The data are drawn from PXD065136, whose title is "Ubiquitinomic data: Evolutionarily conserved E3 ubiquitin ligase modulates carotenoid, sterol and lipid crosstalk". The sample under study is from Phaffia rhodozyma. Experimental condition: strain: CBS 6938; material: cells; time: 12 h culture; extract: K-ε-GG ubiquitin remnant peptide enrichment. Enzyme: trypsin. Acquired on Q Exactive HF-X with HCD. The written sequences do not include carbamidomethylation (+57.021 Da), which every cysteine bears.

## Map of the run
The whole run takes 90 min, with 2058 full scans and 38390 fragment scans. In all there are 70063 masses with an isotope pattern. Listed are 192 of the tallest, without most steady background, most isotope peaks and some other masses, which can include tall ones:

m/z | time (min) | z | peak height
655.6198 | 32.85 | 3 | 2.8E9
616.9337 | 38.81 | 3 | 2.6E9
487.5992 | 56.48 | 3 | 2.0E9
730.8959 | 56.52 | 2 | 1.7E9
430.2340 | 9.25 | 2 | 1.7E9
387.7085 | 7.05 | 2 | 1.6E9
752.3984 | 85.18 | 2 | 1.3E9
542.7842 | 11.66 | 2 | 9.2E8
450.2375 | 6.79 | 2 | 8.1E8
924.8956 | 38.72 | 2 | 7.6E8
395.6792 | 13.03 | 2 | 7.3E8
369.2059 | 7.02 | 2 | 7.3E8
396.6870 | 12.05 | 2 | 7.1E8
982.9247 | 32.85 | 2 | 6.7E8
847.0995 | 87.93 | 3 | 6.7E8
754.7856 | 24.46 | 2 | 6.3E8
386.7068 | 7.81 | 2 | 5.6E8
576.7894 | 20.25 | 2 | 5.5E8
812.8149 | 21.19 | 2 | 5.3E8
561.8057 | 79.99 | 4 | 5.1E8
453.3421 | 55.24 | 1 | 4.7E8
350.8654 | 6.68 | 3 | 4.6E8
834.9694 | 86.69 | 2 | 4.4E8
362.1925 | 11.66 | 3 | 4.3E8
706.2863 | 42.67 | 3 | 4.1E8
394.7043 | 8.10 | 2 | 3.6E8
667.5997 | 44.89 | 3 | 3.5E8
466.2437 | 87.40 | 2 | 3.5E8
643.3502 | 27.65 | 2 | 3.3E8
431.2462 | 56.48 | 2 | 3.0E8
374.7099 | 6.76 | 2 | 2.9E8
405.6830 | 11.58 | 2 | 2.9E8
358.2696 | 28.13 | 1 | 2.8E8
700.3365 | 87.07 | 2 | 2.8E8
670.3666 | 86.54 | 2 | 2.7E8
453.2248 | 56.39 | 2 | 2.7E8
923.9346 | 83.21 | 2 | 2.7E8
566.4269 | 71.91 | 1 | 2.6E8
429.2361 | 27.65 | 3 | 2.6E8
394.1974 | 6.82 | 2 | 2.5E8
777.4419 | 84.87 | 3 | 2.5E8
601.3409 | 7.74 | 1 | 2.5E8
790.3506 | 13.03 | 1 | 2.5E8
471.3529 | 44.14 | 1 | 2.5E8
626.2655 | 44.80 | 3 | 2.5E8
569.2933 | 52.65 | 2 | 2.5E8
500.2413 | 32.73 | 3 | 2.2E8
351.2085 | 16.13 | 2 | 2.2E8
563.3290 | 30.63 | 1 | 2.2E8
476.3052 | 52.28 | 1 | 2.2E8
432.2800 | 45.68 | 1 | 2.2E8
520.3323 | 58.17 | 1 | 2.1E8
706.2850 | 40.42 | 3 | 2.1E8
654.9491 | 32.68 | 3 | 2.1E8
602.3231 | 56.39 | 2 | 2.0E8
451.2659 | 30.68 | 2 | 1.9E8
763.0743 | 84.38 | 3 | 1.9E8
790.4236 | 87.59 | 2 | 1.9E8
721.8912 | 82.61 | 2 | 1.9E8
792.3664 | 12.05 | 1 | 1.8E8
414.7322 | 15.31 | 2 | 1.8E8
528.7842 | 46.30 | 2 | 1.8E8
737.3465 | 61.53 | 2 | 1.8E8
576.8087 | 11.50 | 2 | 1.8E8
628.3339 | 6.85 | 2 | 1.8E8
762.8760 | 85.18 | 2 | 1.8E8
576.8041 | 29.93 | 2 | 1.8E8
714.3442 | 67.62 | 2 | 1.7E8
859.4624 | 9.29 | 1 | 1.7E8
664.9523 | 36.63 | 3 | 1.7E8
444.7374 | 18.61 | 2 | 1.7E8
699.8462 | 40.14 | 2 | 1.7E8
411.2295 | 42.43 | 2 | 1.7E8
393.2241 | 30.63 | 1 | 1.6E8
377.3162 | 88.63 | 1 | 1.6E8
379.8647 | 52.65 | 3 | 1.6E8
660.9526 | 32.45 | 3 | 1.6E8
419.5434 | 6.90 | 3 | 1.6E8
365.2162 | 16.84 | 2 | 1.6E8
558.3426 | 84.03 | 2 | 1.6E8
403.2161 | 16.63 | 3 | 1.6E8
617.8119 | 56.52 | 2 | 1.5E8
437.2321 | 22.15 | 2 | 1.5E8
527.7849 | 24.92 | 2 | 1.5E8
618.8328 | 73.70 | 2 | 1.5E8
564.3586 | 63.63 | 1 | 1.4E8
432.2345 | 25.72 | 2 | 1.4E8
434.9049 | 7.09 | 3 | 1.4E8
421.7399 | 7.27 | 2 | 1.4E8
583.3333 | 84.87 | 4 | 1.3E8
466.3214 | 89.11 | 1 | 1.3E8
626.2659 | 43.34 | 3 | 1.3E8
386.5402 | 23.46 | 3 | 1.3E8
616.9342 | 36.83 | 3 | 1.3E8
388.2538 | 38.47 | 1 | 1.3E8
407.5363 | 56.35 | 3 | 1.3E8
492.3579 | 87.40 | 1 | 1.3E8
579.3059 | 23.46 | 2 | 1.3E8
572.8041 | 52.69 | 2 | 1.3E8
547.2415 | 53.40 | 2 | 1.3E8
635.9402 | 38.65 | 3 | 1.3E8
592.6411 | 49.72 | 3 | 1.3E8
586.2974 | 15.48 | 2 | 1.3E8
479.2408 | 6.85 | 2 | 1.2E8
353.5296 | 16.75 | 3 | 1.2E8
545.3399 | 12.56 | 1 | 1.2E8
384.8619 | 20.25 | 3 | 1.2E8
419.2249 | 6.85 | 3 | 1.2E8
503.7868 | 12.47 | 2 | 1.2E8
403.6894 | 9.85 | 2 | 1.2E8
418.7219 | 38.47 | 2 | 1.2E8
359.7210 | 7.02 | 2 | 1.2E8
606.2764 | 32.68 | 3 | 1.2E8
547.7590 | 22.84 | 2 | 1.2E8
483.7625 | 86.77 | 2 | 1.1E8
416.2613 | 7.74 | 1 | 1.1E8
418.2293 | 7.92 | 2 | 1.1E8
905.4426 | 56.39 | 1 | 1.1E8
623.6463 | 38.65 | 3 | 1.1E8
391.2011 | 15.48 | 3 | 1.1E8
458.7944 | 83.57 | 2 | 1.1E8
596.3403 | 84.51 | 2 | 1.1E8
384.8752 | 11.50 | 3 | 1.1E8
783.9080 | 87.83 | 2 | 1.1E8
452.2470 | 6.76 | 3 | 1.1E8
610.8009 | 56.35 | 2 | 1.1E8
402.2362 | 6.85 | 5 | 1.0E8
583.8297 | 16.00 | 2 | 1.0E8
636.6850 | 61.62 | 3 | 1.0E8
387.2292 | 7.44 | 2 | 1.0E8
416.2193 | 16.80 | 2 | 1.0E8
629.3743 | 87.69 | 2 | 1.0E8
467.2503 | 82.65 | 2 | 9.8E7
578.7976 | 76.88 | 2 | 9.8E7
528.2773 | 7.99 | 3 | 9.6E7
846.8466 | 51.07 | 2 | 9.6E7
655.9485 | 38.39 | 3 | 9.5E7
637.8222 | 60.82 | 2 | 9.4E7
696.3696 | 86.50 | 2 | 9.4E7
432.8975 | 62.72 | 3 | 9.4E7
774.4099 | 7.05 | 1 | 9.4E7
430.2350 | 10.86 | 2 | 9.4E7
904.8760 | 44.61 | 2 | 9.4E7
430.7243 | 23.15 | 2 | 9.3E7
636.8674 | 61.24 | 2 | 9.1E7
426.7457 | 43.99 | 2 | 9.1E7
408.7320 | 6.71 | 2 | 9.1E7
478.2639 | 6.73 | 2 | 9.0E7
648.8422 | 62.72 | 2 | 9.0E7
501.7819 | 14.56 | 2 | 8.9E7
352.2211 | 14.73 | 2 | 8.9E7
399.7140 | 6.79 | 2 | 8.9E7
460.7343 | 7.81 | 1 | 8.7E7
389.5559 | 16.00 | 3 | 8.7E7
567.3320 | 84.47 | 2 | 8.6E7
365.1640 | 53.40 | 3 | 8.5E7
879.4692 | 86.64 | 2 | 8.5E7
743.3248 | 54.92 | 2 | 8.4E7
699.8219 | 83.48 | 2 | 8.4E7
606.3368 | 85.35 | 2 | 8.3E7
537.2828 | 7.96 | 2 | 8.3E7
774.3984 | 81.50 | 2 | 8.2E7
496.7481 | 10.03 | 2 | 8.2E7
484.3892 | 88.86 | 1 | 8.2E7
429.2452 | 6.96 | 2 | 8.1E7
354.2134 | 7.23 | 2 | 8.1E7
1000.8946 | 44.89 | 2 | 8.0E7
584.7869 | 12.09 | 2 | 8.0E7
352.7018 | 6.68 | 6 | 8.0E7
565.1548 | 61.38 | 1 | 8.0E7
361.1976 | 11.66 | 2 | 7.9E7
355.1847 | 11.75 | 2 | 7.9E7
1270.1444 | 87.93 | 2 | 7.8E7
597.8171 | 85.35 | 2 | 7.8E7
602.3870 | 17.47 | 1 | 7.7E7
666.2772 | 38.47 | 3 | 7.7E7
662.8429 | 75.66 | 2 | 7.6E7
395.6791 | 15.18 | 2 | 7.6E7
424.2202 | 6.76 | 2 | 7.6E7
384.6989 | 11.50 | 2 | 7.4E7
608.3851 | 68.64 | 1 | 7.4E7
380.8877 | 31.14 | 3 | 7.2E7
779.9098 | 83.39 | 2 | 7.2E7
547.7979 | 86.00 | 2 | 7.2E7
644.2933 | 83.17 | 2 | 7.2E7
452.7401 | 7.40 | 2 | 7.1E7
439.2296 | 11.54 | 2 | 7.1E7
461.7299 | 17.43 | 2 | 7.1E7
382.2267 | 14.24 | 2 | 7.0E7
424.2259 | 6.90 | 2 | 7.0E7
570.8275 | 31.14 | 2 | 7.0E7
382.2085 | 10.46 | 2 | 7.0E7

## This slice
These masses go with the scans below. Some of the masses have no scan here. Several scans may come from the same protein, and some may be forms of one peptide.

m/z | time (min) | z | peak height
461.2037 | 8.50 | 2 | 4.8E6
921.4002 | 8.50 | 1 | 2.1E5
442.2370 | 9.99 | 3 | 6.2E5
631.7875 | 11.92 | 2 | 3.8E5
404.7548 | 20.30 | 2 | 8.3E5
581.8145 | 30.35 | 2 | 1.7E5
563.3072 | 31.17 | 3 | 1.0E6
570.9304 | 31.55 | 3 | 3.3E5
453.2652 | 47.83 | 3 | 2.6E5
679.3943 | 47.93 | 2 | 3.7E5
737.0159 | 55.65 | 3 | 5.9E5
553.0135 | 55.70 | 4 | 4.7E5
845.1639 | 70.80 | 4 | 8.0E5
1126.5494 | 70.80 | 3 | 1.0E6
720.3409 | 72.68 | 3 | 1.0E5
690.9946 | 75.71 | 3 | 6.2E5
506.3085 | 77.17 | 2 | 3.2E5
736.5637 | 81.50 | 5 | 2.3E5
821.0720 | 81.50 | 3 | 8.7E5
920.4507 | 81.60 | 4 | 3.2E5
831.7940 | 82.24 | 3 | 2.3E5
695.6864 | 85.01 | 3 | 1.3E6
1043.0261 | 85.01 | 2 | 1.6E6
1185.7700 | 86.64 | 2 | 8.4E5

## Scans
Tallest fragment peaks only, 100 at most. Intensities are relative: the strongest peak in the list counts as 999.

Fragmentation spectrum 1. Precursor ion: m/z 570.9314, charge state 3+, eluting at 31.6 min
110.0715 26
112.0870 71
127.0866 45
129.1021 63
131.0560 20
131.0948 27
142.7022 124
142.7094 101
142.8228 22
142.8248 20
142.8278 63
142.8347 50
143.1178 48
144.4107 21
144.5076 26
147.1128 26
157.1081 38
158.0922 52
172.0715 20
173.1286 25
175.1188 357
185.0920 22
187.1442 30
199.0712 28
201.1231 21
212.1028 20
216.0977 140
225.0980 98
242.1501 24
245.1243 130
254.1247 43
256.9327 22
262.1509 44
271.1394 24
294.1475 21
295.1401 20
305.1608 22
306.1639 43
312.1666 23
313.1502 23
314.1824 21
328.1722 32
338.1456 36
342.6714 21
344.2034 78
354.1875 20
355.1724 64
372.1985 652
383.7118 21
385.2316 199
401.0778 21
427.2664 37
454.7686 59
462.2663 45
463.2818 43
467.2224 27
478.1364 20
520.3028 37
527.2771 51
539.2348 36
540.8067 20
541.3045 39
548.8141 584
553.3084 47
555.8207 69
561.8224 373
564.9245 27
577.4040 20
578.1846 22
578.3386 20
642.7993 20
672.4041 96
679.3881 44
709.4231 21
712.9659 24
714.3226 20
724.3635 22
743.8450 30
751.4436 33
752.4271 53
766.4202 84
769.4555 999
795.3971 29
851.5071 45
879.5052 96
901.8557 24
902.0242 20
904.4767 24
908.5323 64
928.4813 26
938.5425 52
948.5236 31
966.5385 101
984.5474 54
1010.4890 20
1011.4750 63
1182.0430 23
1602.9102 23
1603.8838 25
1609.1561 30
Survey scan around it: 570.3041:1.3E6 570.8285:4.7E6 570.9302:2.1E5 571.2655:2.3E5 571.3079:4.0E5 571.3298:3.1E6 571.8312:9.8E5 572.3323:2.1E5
Hits:
1. SHTTCISEAEKYER - 65%
Protein: Nucleolus protein (A0A0F7SUN7, Phaffia rhodozyma), if the peptide is right
Ion assignments: 175.12 y1, 467.22 y3, 724.36 y5, 795.40 y6, 1011.48 y8, 642.80 y10^2, 743.85 y12^2, 225.10 b2, 157.11 y1-H2O, 158.09 y1-NH3, 564.92 parent-H2O^3, 110.07 Imm-H, 112.09 Imm-R-NH3

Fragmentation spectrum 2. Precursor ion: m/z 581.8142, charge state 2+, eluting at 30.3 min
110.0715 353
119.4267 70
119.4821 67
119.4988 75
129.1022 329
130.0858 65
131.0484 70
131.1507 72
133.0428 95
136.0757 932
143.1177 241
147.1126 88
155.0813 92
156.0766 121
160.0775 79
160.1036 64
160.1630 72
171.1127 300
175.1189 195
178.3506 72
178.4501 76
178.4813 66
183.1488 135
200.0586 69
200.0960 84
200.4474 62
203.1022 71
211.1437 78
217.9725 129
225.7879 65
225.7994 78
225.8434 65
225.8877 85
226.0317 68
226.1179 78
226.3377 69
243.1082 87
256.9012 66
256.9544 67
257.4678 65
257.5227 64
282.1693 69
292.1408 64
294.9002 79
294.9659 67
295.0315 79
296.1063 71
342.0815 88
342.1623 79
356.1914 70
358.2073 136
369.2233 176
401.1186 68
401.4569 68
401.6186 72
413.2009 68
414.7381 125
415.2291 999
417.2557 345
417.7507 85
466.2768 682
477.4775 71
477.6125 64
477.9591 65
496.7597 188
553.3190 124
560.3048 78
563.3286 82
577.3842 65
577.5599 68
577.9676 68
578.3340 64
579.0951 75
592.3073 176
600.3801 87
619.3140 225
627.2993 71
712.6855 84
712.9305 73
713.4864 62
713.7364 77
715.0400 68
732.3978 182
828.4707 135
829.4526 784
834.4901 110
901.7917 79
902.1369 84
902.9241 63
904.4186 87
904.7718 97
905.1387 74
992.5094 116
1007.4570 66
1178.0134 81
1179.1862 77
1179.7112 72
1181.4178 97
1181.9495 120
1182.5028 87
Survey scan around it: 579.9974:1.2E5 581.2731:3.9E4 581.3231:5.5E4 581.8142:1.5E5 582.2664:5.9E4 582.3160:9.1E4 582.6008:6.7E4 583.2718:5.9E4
Hits:
1. AVYPLSDK(gg)R - 99%
Protein: Methionine aminopeptidase (A0A0F7STT0, Phaffia rhodozyma)
Ion assignments: 175.12 y1, 417.26 y2, 619.31 y4, 732.40 y5, 829.45 y6, 415.23 y6^2, 992.51 y7, 496.76 y7^2, 171.11 b2, 143.12 a2, 413.20 int PLSD, 136.08 Imm-Y

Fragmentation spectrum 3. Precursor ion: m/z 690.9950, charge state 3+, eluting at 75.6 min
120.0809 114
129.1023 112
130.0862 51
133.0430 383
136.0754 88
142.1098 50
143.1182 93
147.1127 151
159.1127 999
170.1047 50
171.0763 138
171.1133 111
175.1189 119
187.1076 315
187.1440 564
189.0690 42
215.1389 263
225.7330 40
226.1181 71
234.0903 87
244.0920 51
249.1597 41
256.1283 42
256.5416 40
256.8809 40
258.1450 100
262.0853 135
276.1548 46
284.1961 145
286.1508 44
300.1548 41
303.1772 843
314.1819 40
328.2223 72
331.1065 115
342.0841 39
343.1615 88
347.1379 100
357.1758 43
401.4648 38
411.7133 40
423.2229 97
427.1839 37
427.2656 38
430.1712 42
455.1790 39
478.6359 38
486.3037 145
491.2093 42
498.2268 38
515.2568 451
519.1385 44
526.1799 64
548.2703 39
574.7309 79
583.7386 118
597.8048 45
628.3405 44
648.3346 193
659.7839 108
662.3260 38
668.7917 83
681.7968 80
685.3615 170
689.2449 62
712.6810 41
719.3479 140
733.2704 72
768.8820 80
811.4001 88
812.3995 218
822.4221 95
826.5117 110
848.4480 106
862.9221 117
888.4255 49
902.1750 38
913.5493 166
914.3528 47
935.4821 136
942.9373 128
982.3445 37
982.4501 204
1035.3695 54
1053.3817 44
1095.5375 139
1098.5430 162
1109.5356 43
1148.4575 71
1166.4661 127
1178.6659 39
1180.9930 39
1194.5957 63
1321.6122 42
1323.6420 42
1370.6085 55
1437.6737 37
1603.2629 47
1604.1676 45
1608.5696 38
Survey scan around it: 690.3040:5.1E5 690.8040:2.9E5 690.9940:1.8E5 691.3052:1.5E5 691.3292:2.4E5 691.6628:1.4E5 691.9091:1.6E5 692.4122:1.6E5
Hits:
1. SVCTSVNEVICHGIPDQR - 99%
Protein: Methionine aminopeptidase (A0A0F7STT0, Phaffia rhodozyma)
Ion assignments: 175.12 y1, 303.18 y2, 515.26 y4, 628.34 y5, 685.36 y6, 822.42 y7, 411.71 y7^2, 982.45 y8, 1095.54 y9, 548.27 y9^2, 1194.60 y10, 597.80 y10^2, 1323.64 y11, 662.33 y11^2, 719.35 y12^2, 768.88 y13^2, 812.40 y14^2, 862.92 y15^2, 942.94 y16^2, 187.11 b2, 347.14 b3, 286.15 y2-NH3, 498.23 y4-NH3, 430.17 b4-H2O, 159.11 a2, 143.12 int GI-CO, 171.11 int GI, 234.09 int CT-CO, 244.09 int NE, 262.09 int CT, 343.16 int VNE, 133.04 Imm-C(cam)

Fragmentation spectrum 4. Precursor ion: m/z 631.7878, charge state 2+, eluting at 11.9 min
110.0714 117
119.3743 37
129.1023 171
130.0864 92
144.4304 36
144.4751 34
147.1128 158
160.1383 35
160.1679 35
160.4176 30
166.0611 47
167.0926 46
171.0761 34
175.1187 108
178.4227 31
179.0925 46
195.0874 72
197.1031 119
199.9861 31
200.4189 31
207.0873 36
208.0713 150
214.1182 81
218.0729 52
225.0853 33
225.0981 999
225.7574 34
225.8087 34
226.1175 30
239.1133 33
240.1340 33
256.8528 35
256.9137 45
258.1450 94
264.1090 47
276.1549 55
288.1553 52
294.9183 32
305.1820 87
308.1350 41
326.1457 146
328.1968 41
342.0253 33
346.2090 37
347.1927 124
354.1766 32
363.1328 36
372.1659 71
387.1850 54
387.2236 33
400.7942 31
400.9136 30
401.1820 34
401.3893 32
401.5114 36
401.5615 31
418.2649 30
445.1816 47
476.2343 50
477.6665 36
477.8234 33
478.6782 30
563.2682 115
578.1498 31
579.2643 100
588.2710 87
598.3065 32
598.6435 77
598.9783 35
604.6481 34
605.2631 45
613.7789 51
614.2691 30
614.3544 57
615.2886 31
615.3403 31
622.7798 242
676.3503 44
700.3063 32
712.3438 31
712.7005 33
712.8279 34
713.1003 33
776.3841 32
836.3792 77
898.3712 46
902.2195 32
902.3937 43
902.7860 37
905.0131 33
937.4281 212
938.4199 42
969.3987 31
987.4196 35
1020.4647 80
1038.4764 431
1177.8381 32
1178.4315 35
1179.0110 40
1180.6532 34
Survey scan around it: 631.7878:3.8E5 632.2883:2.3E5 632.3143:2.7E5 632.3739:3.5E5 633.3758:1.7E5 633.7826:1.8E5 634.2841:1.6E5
Hits:
1. SHTTCISEAEK - 99%
Protein: Nucleolus protein (A0A0F7SUN7, Phaffia rhodozyma)
Ion assignments: 147.11 y1, 276.15 y2, 347.19 y3, 476.23 y4, 563.27 y5, 676.35 y6, 836.38 y7, 937.43 y8, 1038.48 y9, 588.27 y10^2, 225.10 b2, 326.15 b3, 700.31 b6, 987.42 b9, 129.10 y1-H2O, 130.09 y1-NH3, 258.15 y2-H2O, 1020.46 y9-H2O, 579.26 y10-H2O^2, 207.09 b2-H2O, 308.14 b3-H2O, 898.37 b8-H2O, 197.10 a2, 622.78 parent-H2O^2, 239.11 int HT, 363.13 int TTC, 110.07 Imm-H

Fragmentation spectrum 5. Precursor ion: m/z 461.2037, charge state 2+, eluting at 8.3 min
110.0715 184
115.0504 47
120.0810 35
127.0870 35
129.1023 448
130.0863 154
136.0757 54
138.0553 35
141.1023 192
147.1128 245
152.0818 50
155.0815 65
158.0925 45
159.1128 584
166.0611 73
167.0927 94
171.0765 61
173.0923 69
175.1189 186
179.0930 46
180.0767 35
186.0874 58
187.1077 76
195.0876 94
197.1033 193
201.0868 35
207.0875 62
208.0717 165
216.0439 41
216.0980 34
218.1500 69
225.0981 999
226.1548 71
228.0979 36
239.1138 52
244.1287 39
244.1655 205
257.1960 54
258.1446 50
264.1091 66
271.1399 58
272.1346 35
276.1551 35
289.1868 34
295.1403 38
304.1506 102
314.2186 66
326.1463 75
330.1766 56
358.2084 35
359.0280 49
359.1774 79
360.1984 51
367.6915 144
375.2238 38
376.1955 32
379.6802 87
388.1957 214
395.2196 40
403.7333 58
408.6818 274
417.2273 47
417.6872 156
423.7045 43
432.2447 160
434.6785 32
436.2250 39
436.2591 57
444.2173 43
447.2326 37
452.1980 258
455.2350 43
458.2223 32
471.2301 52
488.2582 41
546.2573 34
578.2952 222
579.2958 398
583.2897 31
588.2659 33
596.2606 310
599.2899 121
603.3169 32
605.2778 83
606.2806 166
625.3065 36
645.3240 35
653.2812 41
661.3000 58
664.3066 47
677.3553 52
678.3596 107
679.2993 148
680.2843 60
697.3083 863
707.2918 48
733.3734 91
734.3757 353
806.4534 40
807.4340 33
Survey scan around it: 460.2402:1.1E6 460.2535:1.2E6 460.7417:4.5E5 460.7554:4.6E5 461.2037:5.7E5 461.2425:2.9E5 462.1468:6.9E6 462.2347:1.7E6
Hits:
1. SHTCFNR - 99%
Protein: E3 ubiquitin-protein ligase (A0A0F7SQ62, Phaffia rhodozyma)
Ion assignments: 175.12 y1, 596.26 y4, 697.31 y5, 417.69 y6^2, 225.10 b2, 326.15 b3, 158.09 y1-NH3, 272.13 y2-NH3, 679.30 y5-H2O, 680.28 y5-NH3, 408.68 y6-H2O^2, 207.09 b2-H2O, 197.10 a2, 452.20 parent-H2O^2, 110.07 Imm-H, 120.08 Imm-F

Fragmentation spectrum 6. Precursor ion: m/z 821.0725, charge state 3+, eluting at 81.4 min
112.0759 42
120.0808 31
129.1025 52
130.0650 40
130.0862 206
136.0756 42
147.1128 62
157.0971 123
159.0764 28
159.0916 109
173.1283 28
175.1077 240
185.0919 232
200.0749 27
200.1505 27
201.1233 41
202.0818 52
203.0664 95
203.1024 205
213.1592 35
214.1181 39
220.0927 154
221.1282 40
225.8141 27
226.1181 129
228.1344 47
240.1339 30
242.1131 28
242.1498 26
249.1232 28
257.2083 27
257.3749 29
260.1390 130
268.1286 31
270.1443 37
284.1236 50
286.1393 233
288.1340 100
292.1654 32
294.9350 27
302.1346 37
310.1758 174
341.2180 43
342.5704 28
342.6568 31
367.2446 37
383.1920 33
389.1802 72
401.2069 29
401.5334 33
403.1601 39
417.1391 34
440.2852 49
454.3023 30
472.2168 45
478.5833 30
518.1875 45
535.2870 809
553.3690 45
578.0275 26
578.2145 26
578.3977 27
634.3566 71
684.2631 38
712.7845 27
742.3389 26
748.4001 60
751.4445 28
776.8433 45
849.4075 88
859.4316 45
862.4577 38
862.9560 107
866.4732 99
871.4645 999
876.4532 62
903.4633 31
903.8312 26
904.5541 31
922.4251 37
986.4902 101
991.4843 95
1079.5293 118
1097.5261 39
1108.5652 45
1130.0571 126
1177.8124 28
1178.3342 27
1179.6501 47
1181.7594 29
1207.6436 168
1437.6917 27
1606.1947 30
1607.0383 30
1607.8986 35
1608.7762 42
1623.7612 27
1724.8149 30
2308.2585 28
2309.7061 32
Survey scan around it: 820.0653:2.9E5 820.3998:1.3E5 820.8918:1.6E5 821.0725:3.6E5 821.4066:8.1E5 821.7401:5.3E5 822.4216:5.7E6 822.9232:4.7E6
Hits:
1. TTTWDDPRLPSSLDQNVPQYK - 99%
Protein: E3 ubiquitin-protein ligase (A0A0F7SQ62, Phaffia rhodozyma)
Ion assignments: 147.11 y1, 310.18 y2, 535.29 y4, 634.36 y5, 748.40 y6, 876.45 y7, 991.48 y8, 871.46 y15^2, 986.49 y17^2, 1079.53 y18^2, 1130.06 y19^2, 203.10 b2, 129.10 y1-H2O, 130.09 y1-NH3, 292.17 y2-H2O, 859.43 y7-NH3, 862.46 y15-H2O^2, 862.96 y15-NH3^2, 185.09 b2-H2O, 286.14 b3-H2O, 472.22 b4-H2O, 175.11 a2, 173.13 int SL-CO, 201.12 int SL, 214.12 int NV, 226.12 int PQ, 260.14 int TW-CO, 288.13 int TW, 367.24 int PRL, 389.18 int TTW, 403.16 int TWD, 417.14 int WDD, 518.19 int TWDD, 136.08 Imm-Y, 159.09 Imm-W

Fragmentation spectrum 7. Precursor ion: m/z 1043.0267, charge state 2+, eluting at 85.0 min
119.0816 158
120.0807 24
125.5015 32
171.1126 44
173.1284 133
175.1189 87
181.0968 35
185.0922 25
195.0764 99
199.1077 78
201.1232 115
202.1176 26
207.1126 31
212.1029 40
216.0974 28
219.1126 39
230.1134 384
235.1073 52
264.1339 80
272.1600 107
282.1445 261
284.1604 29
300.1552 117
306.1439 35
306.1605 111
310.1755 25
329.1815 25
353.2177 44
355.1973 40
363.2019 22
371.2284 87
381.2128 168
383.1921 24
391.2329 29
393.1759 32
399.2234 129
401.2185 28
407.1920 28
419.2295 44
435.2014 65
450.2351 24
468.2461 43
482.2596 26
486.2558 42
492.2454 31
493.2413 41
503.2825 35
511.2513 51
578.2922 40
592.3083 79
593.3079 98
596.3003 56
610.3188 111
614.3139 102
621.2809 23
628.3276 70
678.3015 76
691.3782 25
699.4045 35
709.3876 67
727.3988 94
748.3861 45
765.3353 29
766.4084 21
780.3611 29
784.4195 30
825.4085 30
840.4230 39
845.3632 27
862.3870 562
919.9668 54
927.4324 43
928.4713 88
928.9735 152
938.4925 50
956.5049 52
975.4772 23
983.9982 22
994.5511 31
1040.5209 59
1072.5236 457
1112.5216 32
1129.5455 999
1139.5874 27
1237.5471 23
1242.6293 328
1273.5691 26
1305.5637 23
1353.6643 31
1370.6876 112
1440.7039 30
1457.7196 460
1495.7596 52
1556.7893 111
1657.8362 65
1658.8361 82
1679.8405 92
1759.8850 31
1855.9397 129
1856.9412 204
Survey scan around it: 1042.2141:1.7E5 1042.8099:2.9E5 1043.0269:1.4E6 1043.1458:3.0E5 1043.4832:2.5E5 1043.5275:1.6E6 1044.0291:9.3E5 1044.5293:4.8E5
Hits:
1. TQPTTVSQLGPLPSGWEMR - 99%
Protein: E3 ubiquitin-protein ligase (A0A0F7SQ62, Phaffia rhodozyma)
Ion assignments: 175.12 y1, 306.16 y2, 435.20 y3, 621.28 y4, 678.30 y5, 765.34 y6, 862.39 y7, 975.48 y8, 1072.52 y9, 1129.55 y10, 1242.63 y11, 1370.69 y12, 1457.72 y13, 1556.79 y14, 1657.84 y15, 1855.94 y17, 928.47 y17^2, 230.11 b2, 628.33 b6, 956.50 b9, 845.36 y7-NH3, 1112.52 y10-NH3, 1353.66 y12-NH3, 1440.70 y13-NH3, 919.97 y17-NH3^2, 212.10 b2-H2O, 511.25 b5-H2O, 610.32 b6-H2O, 825.41 b8-H2O, 938.49 b9-H2O, 202.12 a2, 171.11 int LG, 173.13 int TV-CO, 181.10 int PT-H2O, 185.09 int PS, 199.11 int PT, 201.12 int TV, 216.10 int SQ, 282.14 int PTT-H2O, 300.16 int PTT, 329.18 int SQL, 355.20 int LPSG, 399.22 int PTTV, 486.26 int PTTVS, 614.31 int PTTVSQ, 928.97 y17^2 iso1, 1658.84 y15 iso1, 1856.94 y17 iso1

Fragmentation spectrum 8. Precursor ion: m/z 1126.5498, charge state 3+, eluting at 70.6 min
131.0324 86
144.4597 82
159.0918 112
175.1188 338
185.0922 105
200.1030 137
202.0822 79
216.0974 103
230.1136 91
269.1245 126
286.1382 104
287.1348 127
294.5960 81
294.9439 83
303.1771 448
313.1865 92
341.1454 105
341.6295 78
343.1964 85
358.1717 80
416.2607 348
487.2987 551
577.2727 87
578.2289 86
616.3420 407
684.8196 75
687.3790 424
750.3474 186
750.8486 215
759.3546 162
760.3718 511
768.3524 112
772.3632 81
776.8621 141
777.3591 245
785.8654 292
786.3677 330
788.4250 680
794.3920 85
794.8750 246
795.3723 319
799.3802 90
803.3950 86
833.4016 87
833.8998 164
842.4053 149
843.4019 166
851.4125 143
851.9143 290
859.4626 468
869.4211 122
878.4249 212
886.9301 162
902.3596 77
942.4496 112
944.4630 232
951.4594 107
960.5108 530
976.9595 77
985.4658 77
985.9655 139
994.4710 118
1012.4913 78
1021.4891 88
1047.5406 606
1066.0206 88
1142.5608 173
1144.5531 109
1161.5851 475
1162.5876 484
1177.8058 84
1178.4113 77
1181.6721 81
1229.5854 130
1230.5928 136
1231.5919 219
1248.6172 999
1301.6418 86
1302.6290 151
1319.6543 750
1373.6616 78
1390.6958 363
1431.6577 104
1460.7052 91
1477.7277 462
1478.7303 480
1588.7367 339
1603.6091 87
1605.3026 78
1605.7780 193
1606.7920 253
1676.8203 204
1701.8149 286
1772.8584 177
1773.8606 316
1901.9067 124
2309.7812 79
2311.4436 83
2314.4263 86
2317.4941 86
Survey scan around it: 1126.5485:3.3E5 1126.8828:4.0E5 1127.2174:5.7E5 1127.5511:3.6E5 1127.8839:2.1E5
Hits:
1. TTTWNRPSPTSSNSALAQSAASNSTATAEALQR - 99%
Protein: E3 ubiquitin-protein ligase (A0A0F7SQ62, Phaffia rhodozyma)
Ion assignments: 175.12 y1, 303.18 y2, 416.26 y3, 487.30 y4, 616.34 y5, 687.38 y6, 788.43 y7, 859.46 y8, 960.51 y9, 1047.54 y10, 1161.59 y11, 1248.62 y12, 1319.65 y13, 1390.70 y14, 1477.73 y15, 1605.78 y16, 803.40 y16^2, 1676.82 y17, 760.37 b6, 944.46 b8, 1142.56 b10, 1229.59 b11, 759.35 b14^2, 1588.74 b15, 794.88 b15^2, 1701.81 b16, 851.41 b16^2, 1772.86 b17, 886.93 b17^2, 994.47 b19^2, 1144.55 y11-NH3, 1231.59 y12-NH3, 1301.64 y13-H2O, 1302.63 y13-NH3, 1373.66 y14-NH3, 1460.71 y15-NH3, 794.39 y16-H2O^2, 1066.02 y22-H2O^2, 185.09 b2-H2O, 286.14 b3-H2O, 750.35 b14-H2O^2, 785.87 b15-H2O^2, 842.41 b16-H2O^2, 878.42 b17-NH3^2, 942.45 b18-NH3^2, 985.47 b19-H2O^2, 985.97 b19-NH3^2, 1021.49 b20-NH3^2, 200.10 int AQ, 202.08 int SN, 216.10 int QS, 230.11 int SAA, 269.12 int AQS-H2O, 287.13 int AQS, 313.19 int LAQ, 343.20 int SALA, 358.17 int AQSA, 159.09 Imm-W, 750.85 b14-H2O^2 iso1, 786.37 b15-H2O^2 iso1, 795.37 b15^2 iso1, 851.91 b16^2 iso1, 1162.59 y11 iso1, 1230.59 b11 iso1, 1478.73 y15 iso1, 1606.79 y16 iso1, 1773.86 b17 iso1

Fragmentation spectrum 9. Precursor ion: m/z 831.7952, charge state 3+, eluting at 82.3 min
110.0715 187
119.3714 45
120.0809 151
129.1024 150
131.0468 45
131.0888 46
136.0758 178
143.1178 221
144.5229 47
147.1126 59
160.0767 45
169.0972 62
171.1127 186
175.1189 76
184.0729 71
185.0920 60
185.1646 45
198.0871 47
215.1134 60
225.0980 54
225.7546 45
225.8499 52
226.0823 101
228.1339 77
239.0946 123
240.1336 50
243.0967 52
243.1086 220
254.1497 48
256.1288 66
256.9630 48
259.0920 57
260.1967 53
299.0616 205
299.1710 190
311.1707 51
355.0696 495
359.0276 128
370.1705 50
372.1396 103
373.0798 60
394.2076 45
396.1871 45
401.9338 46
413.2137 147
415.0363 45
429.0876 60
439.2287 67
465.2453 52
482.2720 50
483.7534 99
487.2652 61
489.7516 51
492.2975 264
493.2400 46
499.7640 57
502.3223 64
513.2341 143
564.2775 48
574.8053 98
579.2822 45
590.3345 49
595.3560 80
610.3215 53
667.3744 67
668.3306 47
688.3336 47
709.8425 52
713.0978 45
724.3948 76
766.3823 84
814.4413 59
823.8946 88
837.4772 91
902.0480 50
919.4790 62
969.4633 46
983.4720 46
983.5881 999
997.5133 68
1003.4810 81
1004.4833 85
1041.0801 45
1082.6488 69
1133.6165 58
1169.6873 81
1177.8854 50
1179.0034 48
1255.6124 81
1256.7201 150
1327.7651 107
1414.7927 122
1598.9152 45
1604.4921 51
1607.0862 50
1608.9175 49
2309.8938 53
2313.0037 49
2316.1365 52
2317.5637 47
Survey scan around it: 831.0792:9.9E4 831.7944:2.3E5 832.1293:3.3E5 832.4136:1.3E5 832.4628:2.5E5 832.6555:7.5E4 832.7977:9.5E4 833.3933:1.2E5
Hits:
1. AVQNPAAATAALSASSVPAAK(gg)IELK - 99%
Protein: Methionine aminopeptidase (A0A0F7STT0, Phaffia rhodozyma)
Ion assignments: 147.11 y1, 260.20 y2, 502.32 y4, 983.59 y8, 492.30 y8^2, 1082.65 y9, 1169.69 y10, 1256.72 y11, 1327.77 y12, 1414.79 y13, 1598.92 y15, 1041.08 y21^2, 171.11 b2, 299.17 b3, 413.21 b4, 129.10 y1-H2O, 396.19 b4-NH3, 493.24 b5-NH3, 564.28 b6-NH3, 143.12 a2, 240.13 int PAA, 311.17 int PAAA, 439.23 int VQNP, 482.27 int PAAK(gg), 595.36 int PAAK(gg)I, 724.39 int PAAK(gg)IE

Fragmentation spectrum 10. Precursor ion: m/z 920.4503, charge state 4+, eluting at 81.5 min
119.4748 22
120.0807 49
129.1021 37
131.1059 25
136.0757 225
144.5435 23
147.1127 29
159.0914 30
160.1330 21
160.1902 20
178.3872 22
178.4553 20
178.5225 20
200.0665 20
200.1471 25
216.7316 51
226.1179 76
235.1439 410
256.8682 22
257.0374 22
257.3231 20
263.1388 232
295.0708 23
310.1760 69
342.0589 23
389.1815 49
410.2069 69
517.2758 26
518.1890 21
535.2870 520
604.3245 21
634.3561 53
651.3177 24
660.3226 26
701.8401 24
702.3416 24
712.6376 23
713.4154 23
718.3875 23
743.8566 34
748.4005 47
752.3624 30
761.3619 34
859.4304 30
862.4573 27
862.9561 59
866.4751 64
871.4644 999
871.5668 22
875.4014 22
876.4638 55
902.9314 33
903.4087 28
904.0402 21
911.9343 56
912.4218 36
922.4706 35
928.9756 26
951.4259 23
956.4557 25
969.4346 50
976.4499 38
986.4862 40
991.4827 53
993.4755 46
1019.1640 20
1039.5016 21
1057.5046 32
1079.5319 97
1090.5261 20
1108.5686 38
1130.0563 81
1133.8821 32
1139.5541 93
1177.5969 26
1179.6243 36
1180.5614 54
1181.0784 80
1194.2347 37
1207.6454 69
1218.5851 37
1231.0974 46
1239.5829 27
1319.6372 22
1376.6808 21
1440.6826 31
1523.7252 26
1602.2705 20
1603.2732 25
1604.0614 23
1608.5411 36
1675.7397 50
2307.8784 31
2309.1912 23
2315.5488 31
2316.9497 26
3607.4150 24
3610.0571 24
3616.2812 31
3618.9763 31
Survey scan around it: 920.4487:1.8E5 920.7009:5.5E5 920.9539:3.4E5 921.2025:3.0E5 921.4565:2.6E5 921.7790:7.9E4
Compared with scan 6, this peptide measures about 1217.58 Da heavier. Recurring here: scan 6's y5, y6, y7, y8, y15^2, y17^2, y18^2 and y19^2.
Hits:
1. VYFVDHNTK(gg)TTTWDDPRLPSSLDQNVPQYK - 99%
Protein: E3 ubiquitin-protein ligase (A0A0F7SQ62, Phaffia rhodozyma)
Ion assignments: 147.11 y1, 310.18 y2, 535.29 y4, 634.36 y5, 748.40 y6, 876.46 y7, 991.48 y8, 871.46 y15^2, 928.98 y16^2, 986.49 y17^2, 1079.53 y18^2, 1130.06 y19^2, 1231.10 y21^2, 1019.16 y25^3, 1057.50 y26^3, 1090.53 y27^3, 1139.55 y28^3, 263.14 b2, 410.21 b3, 761.36 b6, 875.40 b7, 976.45 b8, 1218.59 b9, 1319.64 b10, 660.32 b10^2, 969.43 b15^2, 129.10 y1-H2O, 517.28 y4-H2O, 859.43 y7-NH3, 862.46 y15-H2O^2, 862.96 y15-NH3^2, 651.32 b10-H2O^2, 701.84 b11-H2O^2, 752.36 b12-H2O^2, 903.41 b14-NH3^2, 235.14 a2, 226.12 int PQ, 389.18 int TTW, 518.19 int TWDD, 120.08 Imm-F, 136.08 Imm-Y, 159.09 Imm-W, 702.34 b11-H2O^2 iso1

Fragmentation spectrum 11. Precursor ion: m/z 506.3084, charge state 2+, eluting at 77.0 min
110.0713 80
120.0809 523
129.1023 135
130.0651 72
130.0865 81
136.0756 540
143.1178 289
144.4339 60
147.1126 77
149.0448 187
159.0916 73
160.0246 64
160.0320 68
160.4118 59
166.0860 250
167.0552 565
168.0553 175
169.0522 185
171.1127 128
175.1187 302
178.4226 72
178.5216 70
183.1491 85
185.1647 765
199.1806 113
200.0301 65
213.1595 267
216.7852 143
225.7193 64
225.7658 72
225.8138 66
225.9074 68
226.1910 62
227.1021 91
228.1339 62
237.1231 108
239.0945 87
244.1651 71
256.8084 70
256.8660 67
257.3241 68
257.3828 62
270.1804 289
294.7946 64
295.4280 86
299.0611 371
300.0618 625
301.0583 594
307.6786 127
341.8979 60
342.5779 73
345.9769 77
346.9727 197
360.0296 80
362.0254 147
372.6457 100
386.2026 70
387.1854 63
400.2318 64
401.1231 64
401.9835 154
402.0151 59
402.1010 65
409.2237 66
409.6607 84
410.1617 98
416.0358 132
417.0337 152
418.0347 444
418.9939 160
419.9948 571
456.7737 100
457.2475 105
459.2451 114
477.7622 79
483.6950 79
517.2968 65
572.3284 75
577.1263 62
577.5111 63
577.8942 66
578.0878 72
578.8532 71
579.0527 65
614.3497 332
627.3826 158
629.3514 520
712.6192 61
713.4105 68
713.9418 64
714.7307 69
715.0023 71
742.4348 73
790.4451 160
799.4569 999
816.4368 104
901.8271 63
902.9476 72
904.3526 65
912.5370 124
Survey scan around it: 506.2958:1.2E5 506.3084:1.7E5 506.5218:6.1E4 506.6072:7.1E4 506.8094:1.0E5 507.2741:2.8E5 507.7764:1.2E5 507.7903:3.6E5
Hits:
1. VLGLGIFHR - 99%
Protein: E3 ubiquitin-protein ligase (A0A0F7SQ62, Phaffia rhodozyma)
Ion assignments: 175.12 y1, 459.25 y3, 572.33 y4, 629.35 y5, 742.43 y6, 799.46 y7, 400.23 y7^2, 912.54 y8, 456.77 y8^2, 213.16 b2, 270.18 b3, 185.16 a2, 228.13 int GLG, 110.07 Imm-H, 120.08 Imm-F

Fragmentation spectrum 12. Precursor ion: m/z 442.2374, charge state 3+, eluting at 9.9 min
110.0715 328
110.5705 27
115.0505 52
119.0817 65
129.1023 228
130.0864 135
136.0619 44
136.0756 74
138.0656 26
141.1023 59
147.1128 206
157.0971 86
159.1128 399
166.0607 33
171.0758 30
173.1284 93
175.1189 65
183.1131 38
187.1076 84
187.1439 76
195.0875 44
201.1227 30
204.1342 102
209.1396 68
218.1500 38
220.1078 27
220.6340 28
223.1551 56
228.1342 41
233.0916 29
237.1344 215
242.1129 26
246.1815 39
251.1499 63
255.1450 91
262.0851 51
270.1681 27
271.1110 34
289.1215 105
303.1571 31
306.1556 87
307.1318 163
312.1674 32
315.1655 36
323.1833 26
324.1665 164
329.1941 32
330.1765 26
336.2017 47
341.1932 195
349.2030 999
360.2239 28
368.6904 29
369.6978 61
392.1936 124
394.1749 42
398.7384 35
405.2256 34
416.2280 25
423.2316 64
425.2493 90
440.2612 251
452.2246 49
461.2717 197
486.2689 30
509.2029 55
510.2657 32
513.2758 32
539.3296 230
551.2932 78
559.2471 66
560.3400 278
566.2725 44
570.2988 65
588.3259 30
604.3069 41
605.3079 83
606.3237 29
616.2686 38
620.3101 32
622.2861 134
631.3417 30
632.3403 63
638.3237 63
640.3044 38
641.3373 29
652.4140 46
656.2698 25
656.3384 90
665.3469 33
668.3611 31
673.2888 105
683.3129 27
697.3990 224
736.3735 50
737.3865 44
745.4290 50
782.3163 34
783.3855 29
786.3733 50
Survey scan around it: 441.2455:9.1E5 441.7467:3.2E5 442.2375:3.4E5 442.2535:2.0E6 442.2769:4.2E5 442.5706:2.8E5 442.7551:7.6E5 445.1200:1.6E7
Hits:
1. K(gg)SNDNLVVHGK - 99%
Protein: E3 ubiquitin-protein ligase (A0A0F7SQ62, Phaffia rhodozyma)
Ion assignments: 147.11 y1, 204.13 y2, 341.19 y3, 440.26 y4, 220.63 y4^2, 539.33 y5, 270.17 y5^2, 652.41 y6, 330.18 b2, 559.25 b4, 673.29 b5, 786.37 b6, 129.10 y1-H2O, 130.09 y1-NH3, 187.11 y2-NH3, 323.18 y3-H2O, 324.17 y3-NH3, 423.23 y4-NH3, 312.17 b2-H2O, 416.23 a3, 336.20 int VVH, 110.07 Imm-H
Probable co-eluting peptide: SVHVTNVK (2+, m/z 442.25): 246.18 y2, 360.22 y3, 461.27 y4, 560.34 y5, 638.32 b6, 697.40 y6

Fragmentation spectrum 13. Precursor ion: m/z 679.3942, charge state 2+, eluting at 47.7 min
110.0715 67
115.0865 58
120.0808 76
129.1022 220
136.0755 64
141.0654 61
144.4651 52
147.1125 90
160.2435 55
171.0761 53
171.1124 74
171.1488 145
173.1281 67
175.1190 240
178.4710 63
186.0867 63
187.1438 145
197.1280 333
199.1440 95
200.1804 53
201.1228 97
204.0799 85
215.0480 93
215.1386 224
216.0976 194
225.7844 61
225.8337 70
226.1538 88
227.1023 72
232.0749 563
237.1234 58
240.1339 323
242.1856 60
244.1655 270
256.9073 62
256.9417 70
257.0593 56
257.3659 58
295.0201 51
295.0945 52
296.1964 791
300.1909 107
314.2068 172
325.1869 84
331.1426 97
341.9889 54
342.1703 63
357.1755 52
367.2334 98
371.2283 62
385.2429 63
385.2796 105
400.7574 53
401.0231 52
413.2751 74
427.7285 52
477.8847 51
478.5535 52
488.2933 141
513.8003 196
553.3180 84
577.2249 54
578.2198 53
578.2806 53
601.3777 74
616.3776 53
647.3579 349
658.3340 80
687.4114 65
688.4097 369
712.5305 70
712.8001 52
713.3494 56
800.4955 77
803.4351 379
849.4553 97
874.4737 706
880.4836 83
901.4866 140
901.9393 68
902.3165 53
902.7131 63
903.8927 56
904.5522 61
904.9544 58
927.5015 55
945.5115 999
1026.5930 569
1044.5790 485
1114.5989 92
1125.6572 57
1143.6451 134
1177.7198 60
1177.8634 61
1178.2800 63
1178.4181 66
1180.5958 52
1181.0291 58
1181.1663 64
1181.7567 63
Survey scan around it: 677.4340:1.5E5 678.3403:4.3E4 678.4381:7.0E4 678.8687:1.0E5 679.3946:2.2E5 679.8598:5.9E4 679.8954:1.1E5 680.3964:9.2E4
Hits:
1. LTVVAADSLAK(gg)R - 99%
Protein: E3 ubiquitin-protein ligase (A0A0F7SQ62, Phaffia rhodozyma)
Ion assignments: 175.12 y1, 488.29 y3, 601.38 y4, 688.41 y5, 803.44 y6, 874.47 y7, 945.51 y8, 1044.58 y9, 1143.65 y10, 215.14 b2, 314.21 b3, 413.28 b4, 927.50 y8-H2O, 197.13 b2-H2O, 296.20 b3-H2O, 187.14 a2, 385.28 a4, 171.11 int VA, 171.15 int VV-CO, 173.13 int TV-CO, 199.14 int VV, 201.12 int TV, 300.19 int TVV, 357.18 int VAAD, 371.23 int TVVA

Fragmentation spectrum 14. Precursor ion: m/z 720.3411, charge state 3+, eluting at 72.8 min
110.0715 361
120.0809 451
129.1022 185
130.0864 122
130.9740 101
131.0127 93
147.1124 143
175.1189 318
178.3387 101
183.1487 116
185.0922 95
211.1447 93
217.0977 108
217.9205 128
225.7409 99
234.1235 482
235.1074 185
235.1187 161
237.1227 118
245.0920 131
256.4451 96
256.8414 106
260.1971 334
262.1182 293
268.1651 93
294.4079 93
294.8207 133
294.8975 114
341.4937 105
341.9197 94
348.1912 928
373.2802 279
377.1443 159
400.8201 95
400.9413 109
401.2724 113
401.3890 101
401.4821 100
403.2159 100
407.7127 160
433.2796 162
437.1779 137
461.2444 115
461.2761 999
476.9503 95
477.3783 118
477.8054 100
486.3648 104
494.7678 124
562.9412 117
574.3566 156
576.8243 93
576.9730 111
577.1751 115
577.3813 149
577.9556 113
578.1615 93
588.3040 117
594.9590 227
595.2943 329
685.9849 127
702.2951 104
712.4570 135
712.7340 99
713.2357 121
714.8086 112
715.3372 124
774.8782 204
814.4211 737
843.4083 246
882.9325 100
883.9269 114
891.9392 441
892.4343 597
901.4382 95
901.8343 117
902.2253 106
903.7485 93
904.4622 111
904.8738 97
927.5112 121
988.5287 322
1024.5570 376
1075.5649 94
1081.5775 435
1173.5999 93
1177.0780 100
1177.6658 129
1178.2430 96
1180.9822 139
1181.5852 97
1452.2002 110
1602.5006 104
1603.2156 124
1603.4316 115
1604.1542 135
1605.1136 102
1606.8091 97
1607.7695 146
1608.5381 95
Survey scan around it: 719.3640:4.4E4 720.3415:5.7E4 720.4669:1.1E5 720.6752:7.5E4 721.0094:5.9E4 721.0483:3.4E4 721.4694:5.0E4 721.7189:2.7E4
Hits:
1. NFDPHSDQHGPLPLNWER - 99%
Protein: E3 ubiquitin-protein ligase (A0A0F7SQ62, Phaffia rhodozyma)
Ion assignments: 175.12 y1, 814.42 y6, 407.71 y6^2, 927.51 y7, 1024.56 y8, 1081.58 y9, 774.88 y13^2, 843.41 y14^2, 891.94 y15^2, 594.96 y15^3, 262.12 b2, 377.14 b3, 882.93 y15-H2O^2, 245.09 b2-NH3, 234.12 a2, 268.17 int GPL, 437.18 int DPHS, 702.30 int PHSDQH, 110.07 Imm-H, 120.08 Imm-F, 595.29 y15^3 iso1, 892.43 y15^2 iso1

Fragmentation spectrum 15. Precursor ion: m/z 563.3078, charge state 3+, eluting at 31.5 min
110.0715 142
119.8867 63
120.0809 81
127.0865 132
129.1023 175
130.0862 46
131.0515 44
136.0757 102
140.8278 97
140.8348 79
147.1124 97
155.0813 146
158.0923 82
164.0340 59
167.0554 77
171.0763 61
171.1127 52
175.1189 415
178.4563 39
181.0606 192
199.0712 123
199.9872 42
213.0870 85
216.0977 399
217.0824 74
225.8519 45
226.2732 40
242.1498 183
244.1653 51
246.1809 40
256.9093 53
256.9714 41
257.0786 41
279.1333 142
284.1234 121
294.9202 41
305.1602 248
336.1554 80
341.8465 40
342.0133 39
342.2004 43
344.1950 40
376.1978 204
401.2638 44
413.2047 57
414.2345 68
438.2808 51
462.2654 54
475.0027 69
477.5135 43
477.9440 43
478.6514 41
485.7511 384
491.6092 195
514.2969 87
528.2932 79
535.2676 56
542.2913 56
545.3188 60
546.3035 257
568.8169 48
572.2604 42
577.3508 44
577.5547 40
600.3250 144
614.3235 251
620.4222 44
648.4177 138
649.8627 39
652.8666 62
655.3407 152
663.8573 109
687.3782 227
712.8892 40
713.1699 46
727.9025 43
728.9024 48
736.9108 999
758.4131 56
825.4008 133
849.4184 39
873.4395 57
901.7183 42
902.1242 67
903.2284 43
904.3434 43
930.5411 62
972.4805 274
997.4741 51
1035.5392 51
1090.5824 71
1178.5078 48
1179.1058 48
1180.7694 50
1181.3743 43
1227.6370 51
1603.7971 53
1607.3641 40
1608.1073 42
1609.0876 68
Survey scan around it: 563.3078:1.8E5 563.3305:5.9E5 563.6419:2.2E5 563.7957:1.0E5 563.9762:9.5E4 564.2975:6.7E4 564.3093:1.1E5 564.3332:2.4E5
Hits:
1. SQPALRPIPGQCHVK - 90%
Protein: E3 ubiquitin-protein ligase (A0A0F7SQ62, Phaffia rhodozyma)
Ion assignments: 147.11 y1, 246.18 y2, 825.40 y7, 413.20 y7^2, 1035.54 y9, 652.87 y11^2, 736.91 y13^2, 491.61 y13^3, 216.10 b2, 129.10 y1-H2O, 130.09 y1-NH3, 199.07 b2-NH3, 438.28 int PALR, 648.42 int PALRPI, 110.07 Imm-H

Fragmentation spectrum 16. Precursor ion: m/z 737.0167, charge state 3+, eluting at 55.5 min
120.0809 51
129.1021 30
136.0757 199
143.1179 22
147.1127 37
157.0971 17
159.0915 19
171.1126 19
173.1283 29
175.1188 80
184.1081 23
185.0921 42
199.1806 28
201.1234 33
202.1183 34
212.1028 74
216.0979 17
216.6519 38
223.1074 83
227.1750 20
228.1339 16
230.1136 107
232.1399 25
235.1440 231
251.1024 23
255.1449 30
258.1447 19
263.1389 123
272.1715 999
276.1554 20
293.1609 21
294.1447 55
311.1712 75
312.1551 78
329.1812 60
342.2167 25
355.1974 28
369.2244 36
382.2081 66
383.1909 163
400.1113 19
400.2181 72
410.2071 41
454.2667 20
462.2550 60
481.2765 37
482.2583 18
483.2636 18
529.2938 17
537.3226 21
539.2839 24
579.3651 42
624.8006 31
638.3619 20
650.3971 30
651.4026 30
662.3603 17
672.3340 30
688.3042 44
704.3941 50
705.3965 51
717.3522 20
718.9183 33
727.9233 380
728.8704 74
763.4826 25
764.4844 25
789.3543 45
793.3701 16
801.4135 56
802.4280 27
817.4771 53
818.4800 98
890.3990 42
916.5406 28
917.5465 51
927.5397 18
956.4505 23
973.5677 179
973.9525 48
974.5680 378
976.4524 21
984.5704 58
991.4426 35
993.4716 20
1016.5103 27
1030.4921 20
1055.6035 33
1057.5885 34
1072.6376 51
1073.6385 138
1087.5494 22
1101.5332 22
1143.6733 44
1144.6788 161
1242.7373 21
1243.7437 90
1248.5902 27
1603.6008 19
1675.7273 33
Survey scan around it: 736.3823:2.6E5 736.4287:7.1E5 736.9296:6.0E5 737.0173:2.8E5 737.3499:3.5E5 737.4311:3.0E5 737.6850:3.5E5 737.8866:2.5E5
Against scan 10, this peptide measures about 1469.74 Da lighter. Recurring here: that scan's b2, b3 and b8.
Hits:
1. VYFVDHNTK(gg)TTTWDDPR - 99%
Protein: E3 ubiquitin-protein ligase (A0A0F7SQ62, Phaffia rhodozyma)
Ion assignments: 175.12 y1, 272.17 y2, 688.30 y5, 789.35 y6, 890.40 y7, 991.44 y8, 793.37 y12^2, 973.95 y15^2, 263.14 b2, 410.21 b3, 976.45 b8, 255.14 y2-NH3, 235.14 a2, 382.21 a3, 120.08 Imm-F, 136.08 Imm-Y, 159.09 Imm-W
Probable co-eluting peptide: SDSQAGYIAPLPPR (2+, m/z 736.38): 369.22 y3, 579.37 y5, 650.40 y6, 763.48 y7

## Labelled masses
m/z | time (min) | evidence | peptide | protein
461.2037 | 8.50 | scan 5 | SHTCFNR | E3 ubiquitin-protein ligase (A0A0F7SQ62)
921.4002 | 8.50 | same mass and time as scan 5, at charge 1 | SHTCFNR | E3 ubiquitin-protein ligase (A0A0F7SQ62)
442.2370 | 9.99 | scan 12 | K(gg)SNDNLVVHGK | E3 ubiquitin-protein ligase (A0A0F7SQ62)
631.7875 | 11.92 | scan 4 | SHTTCISEAEK | Nucleolus protein (A0A0F7SUN7)
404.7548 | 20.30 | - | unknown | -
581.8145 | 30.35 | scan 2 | AVYPLSDK(gg)R | Methionine aminopeptidase (A0A0F7STT0)
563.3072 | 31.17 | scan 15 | SQPALRPIPGQCHVK | E3 ubiquitin-protein ligase (A0A0F7SQ62)
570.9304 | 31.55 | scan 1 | SHTTCISEAEKYER (uncertain) | Nucleolus protein (A0A0F7SUN7), if the peptide is right
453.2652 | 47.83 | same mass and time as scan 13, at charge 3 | LTVVAADSLAK(gg)R | E3 ubiquitin-protein ligase (A0A0F7SQ62)
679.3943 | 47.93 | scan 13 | LTVVAADSLAK(gg)R | E3 ubiquitin-protein ligase (A0A0F7SQ62)
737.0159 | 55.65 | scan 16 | VYFVDHNTK(gg)TTTWDDPR | E3 ubiquitin-protein ligase (A0A0F7SQ62)
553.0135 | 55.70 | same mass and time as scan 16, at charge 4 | VYFVDHNTK(gg)TTTWDDPR | E3 ubiquitin-protein ligase (A0A0F7SQ62)
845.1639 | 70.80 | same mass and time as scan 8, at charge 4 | TTTWNRPSPTSSNSALAQSAASNSTATAEALQR | E3 ubiquitin-protein ligase (A0A0F7SQ62)
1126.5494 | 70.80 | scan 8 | TTTWNRPSPTSSNSALAQSAASNSTATAEALQR | E3 ubiquitin-protein ligase (A0A0F7SQ62)
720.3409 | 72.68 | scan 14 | NFDPHSDQHGPLPLNWER | E3 ubiquitin-protein ligase (A0A0F7SQ62)
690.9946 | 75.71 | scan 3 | SVCTSVNEVICHGIPDQR | Methionine aminopeptidase (A0A0F7STT0)
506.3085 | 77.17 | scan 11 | VLGLGIFHR | E3 ubiquitin-protein ligase (A0A0F7SQ62)
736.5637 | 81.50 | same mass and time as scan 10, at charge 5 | VYFVDHNTK(gg)TTTWDDPRLPSSLDQNVPQYK | E3 ubiquitin-protein ligase (A0A0F7SQ62)
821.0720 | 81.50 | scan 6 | TTTWDDPRLPSSLDQNVPQYK | E3 ubiquitin-protein ligase (A0A0F7SQ62)
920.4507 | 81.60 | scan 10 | VYFVDHNTK(gg)TTTWDDPRLPSSLDQNVPQYK | E3 ubiquitin-protein ligase (A0A0F7SQ62)
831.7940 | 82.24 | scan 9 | AVQNPAAATAALSASSVPAAK(gg)IELK | Methionine aminopeptidase (A0A0F7STT0)
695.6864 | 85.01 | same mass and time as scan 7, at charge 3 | TQPTTVSQLGPLPSGWEMR | E3 ubiquitin-protein ligase (A0A0F7SQ62)
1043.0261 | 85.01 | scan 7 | TQPTTVSQLGPLPSGWEMR | E3 ubiquitin-protein ligase (A0A0F7SQ62)
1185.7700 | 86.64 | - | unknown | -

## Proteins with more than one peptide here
- Scans 2, 3 and 9: 3 peptides of Methionine aminopeptidase (A0A0F7STT0, Phaffia rhodozyma). These scans cover residues 38-62, 80-88 and 194-211 of its 389 residues.
- Scans 5, 6, 7, 8, 10, 11, 12, 13, 14, 15 and 16: 11 peptides of E3 ubiquitin-protein ligase (A0A0F7SQ62, Phaffia rhodozyma). These scans cover residues 15-26, 118-128, 257-274, 291-323, 417-435, 442-471, 483-497, 590-598 and 813-819 of its 848 residues.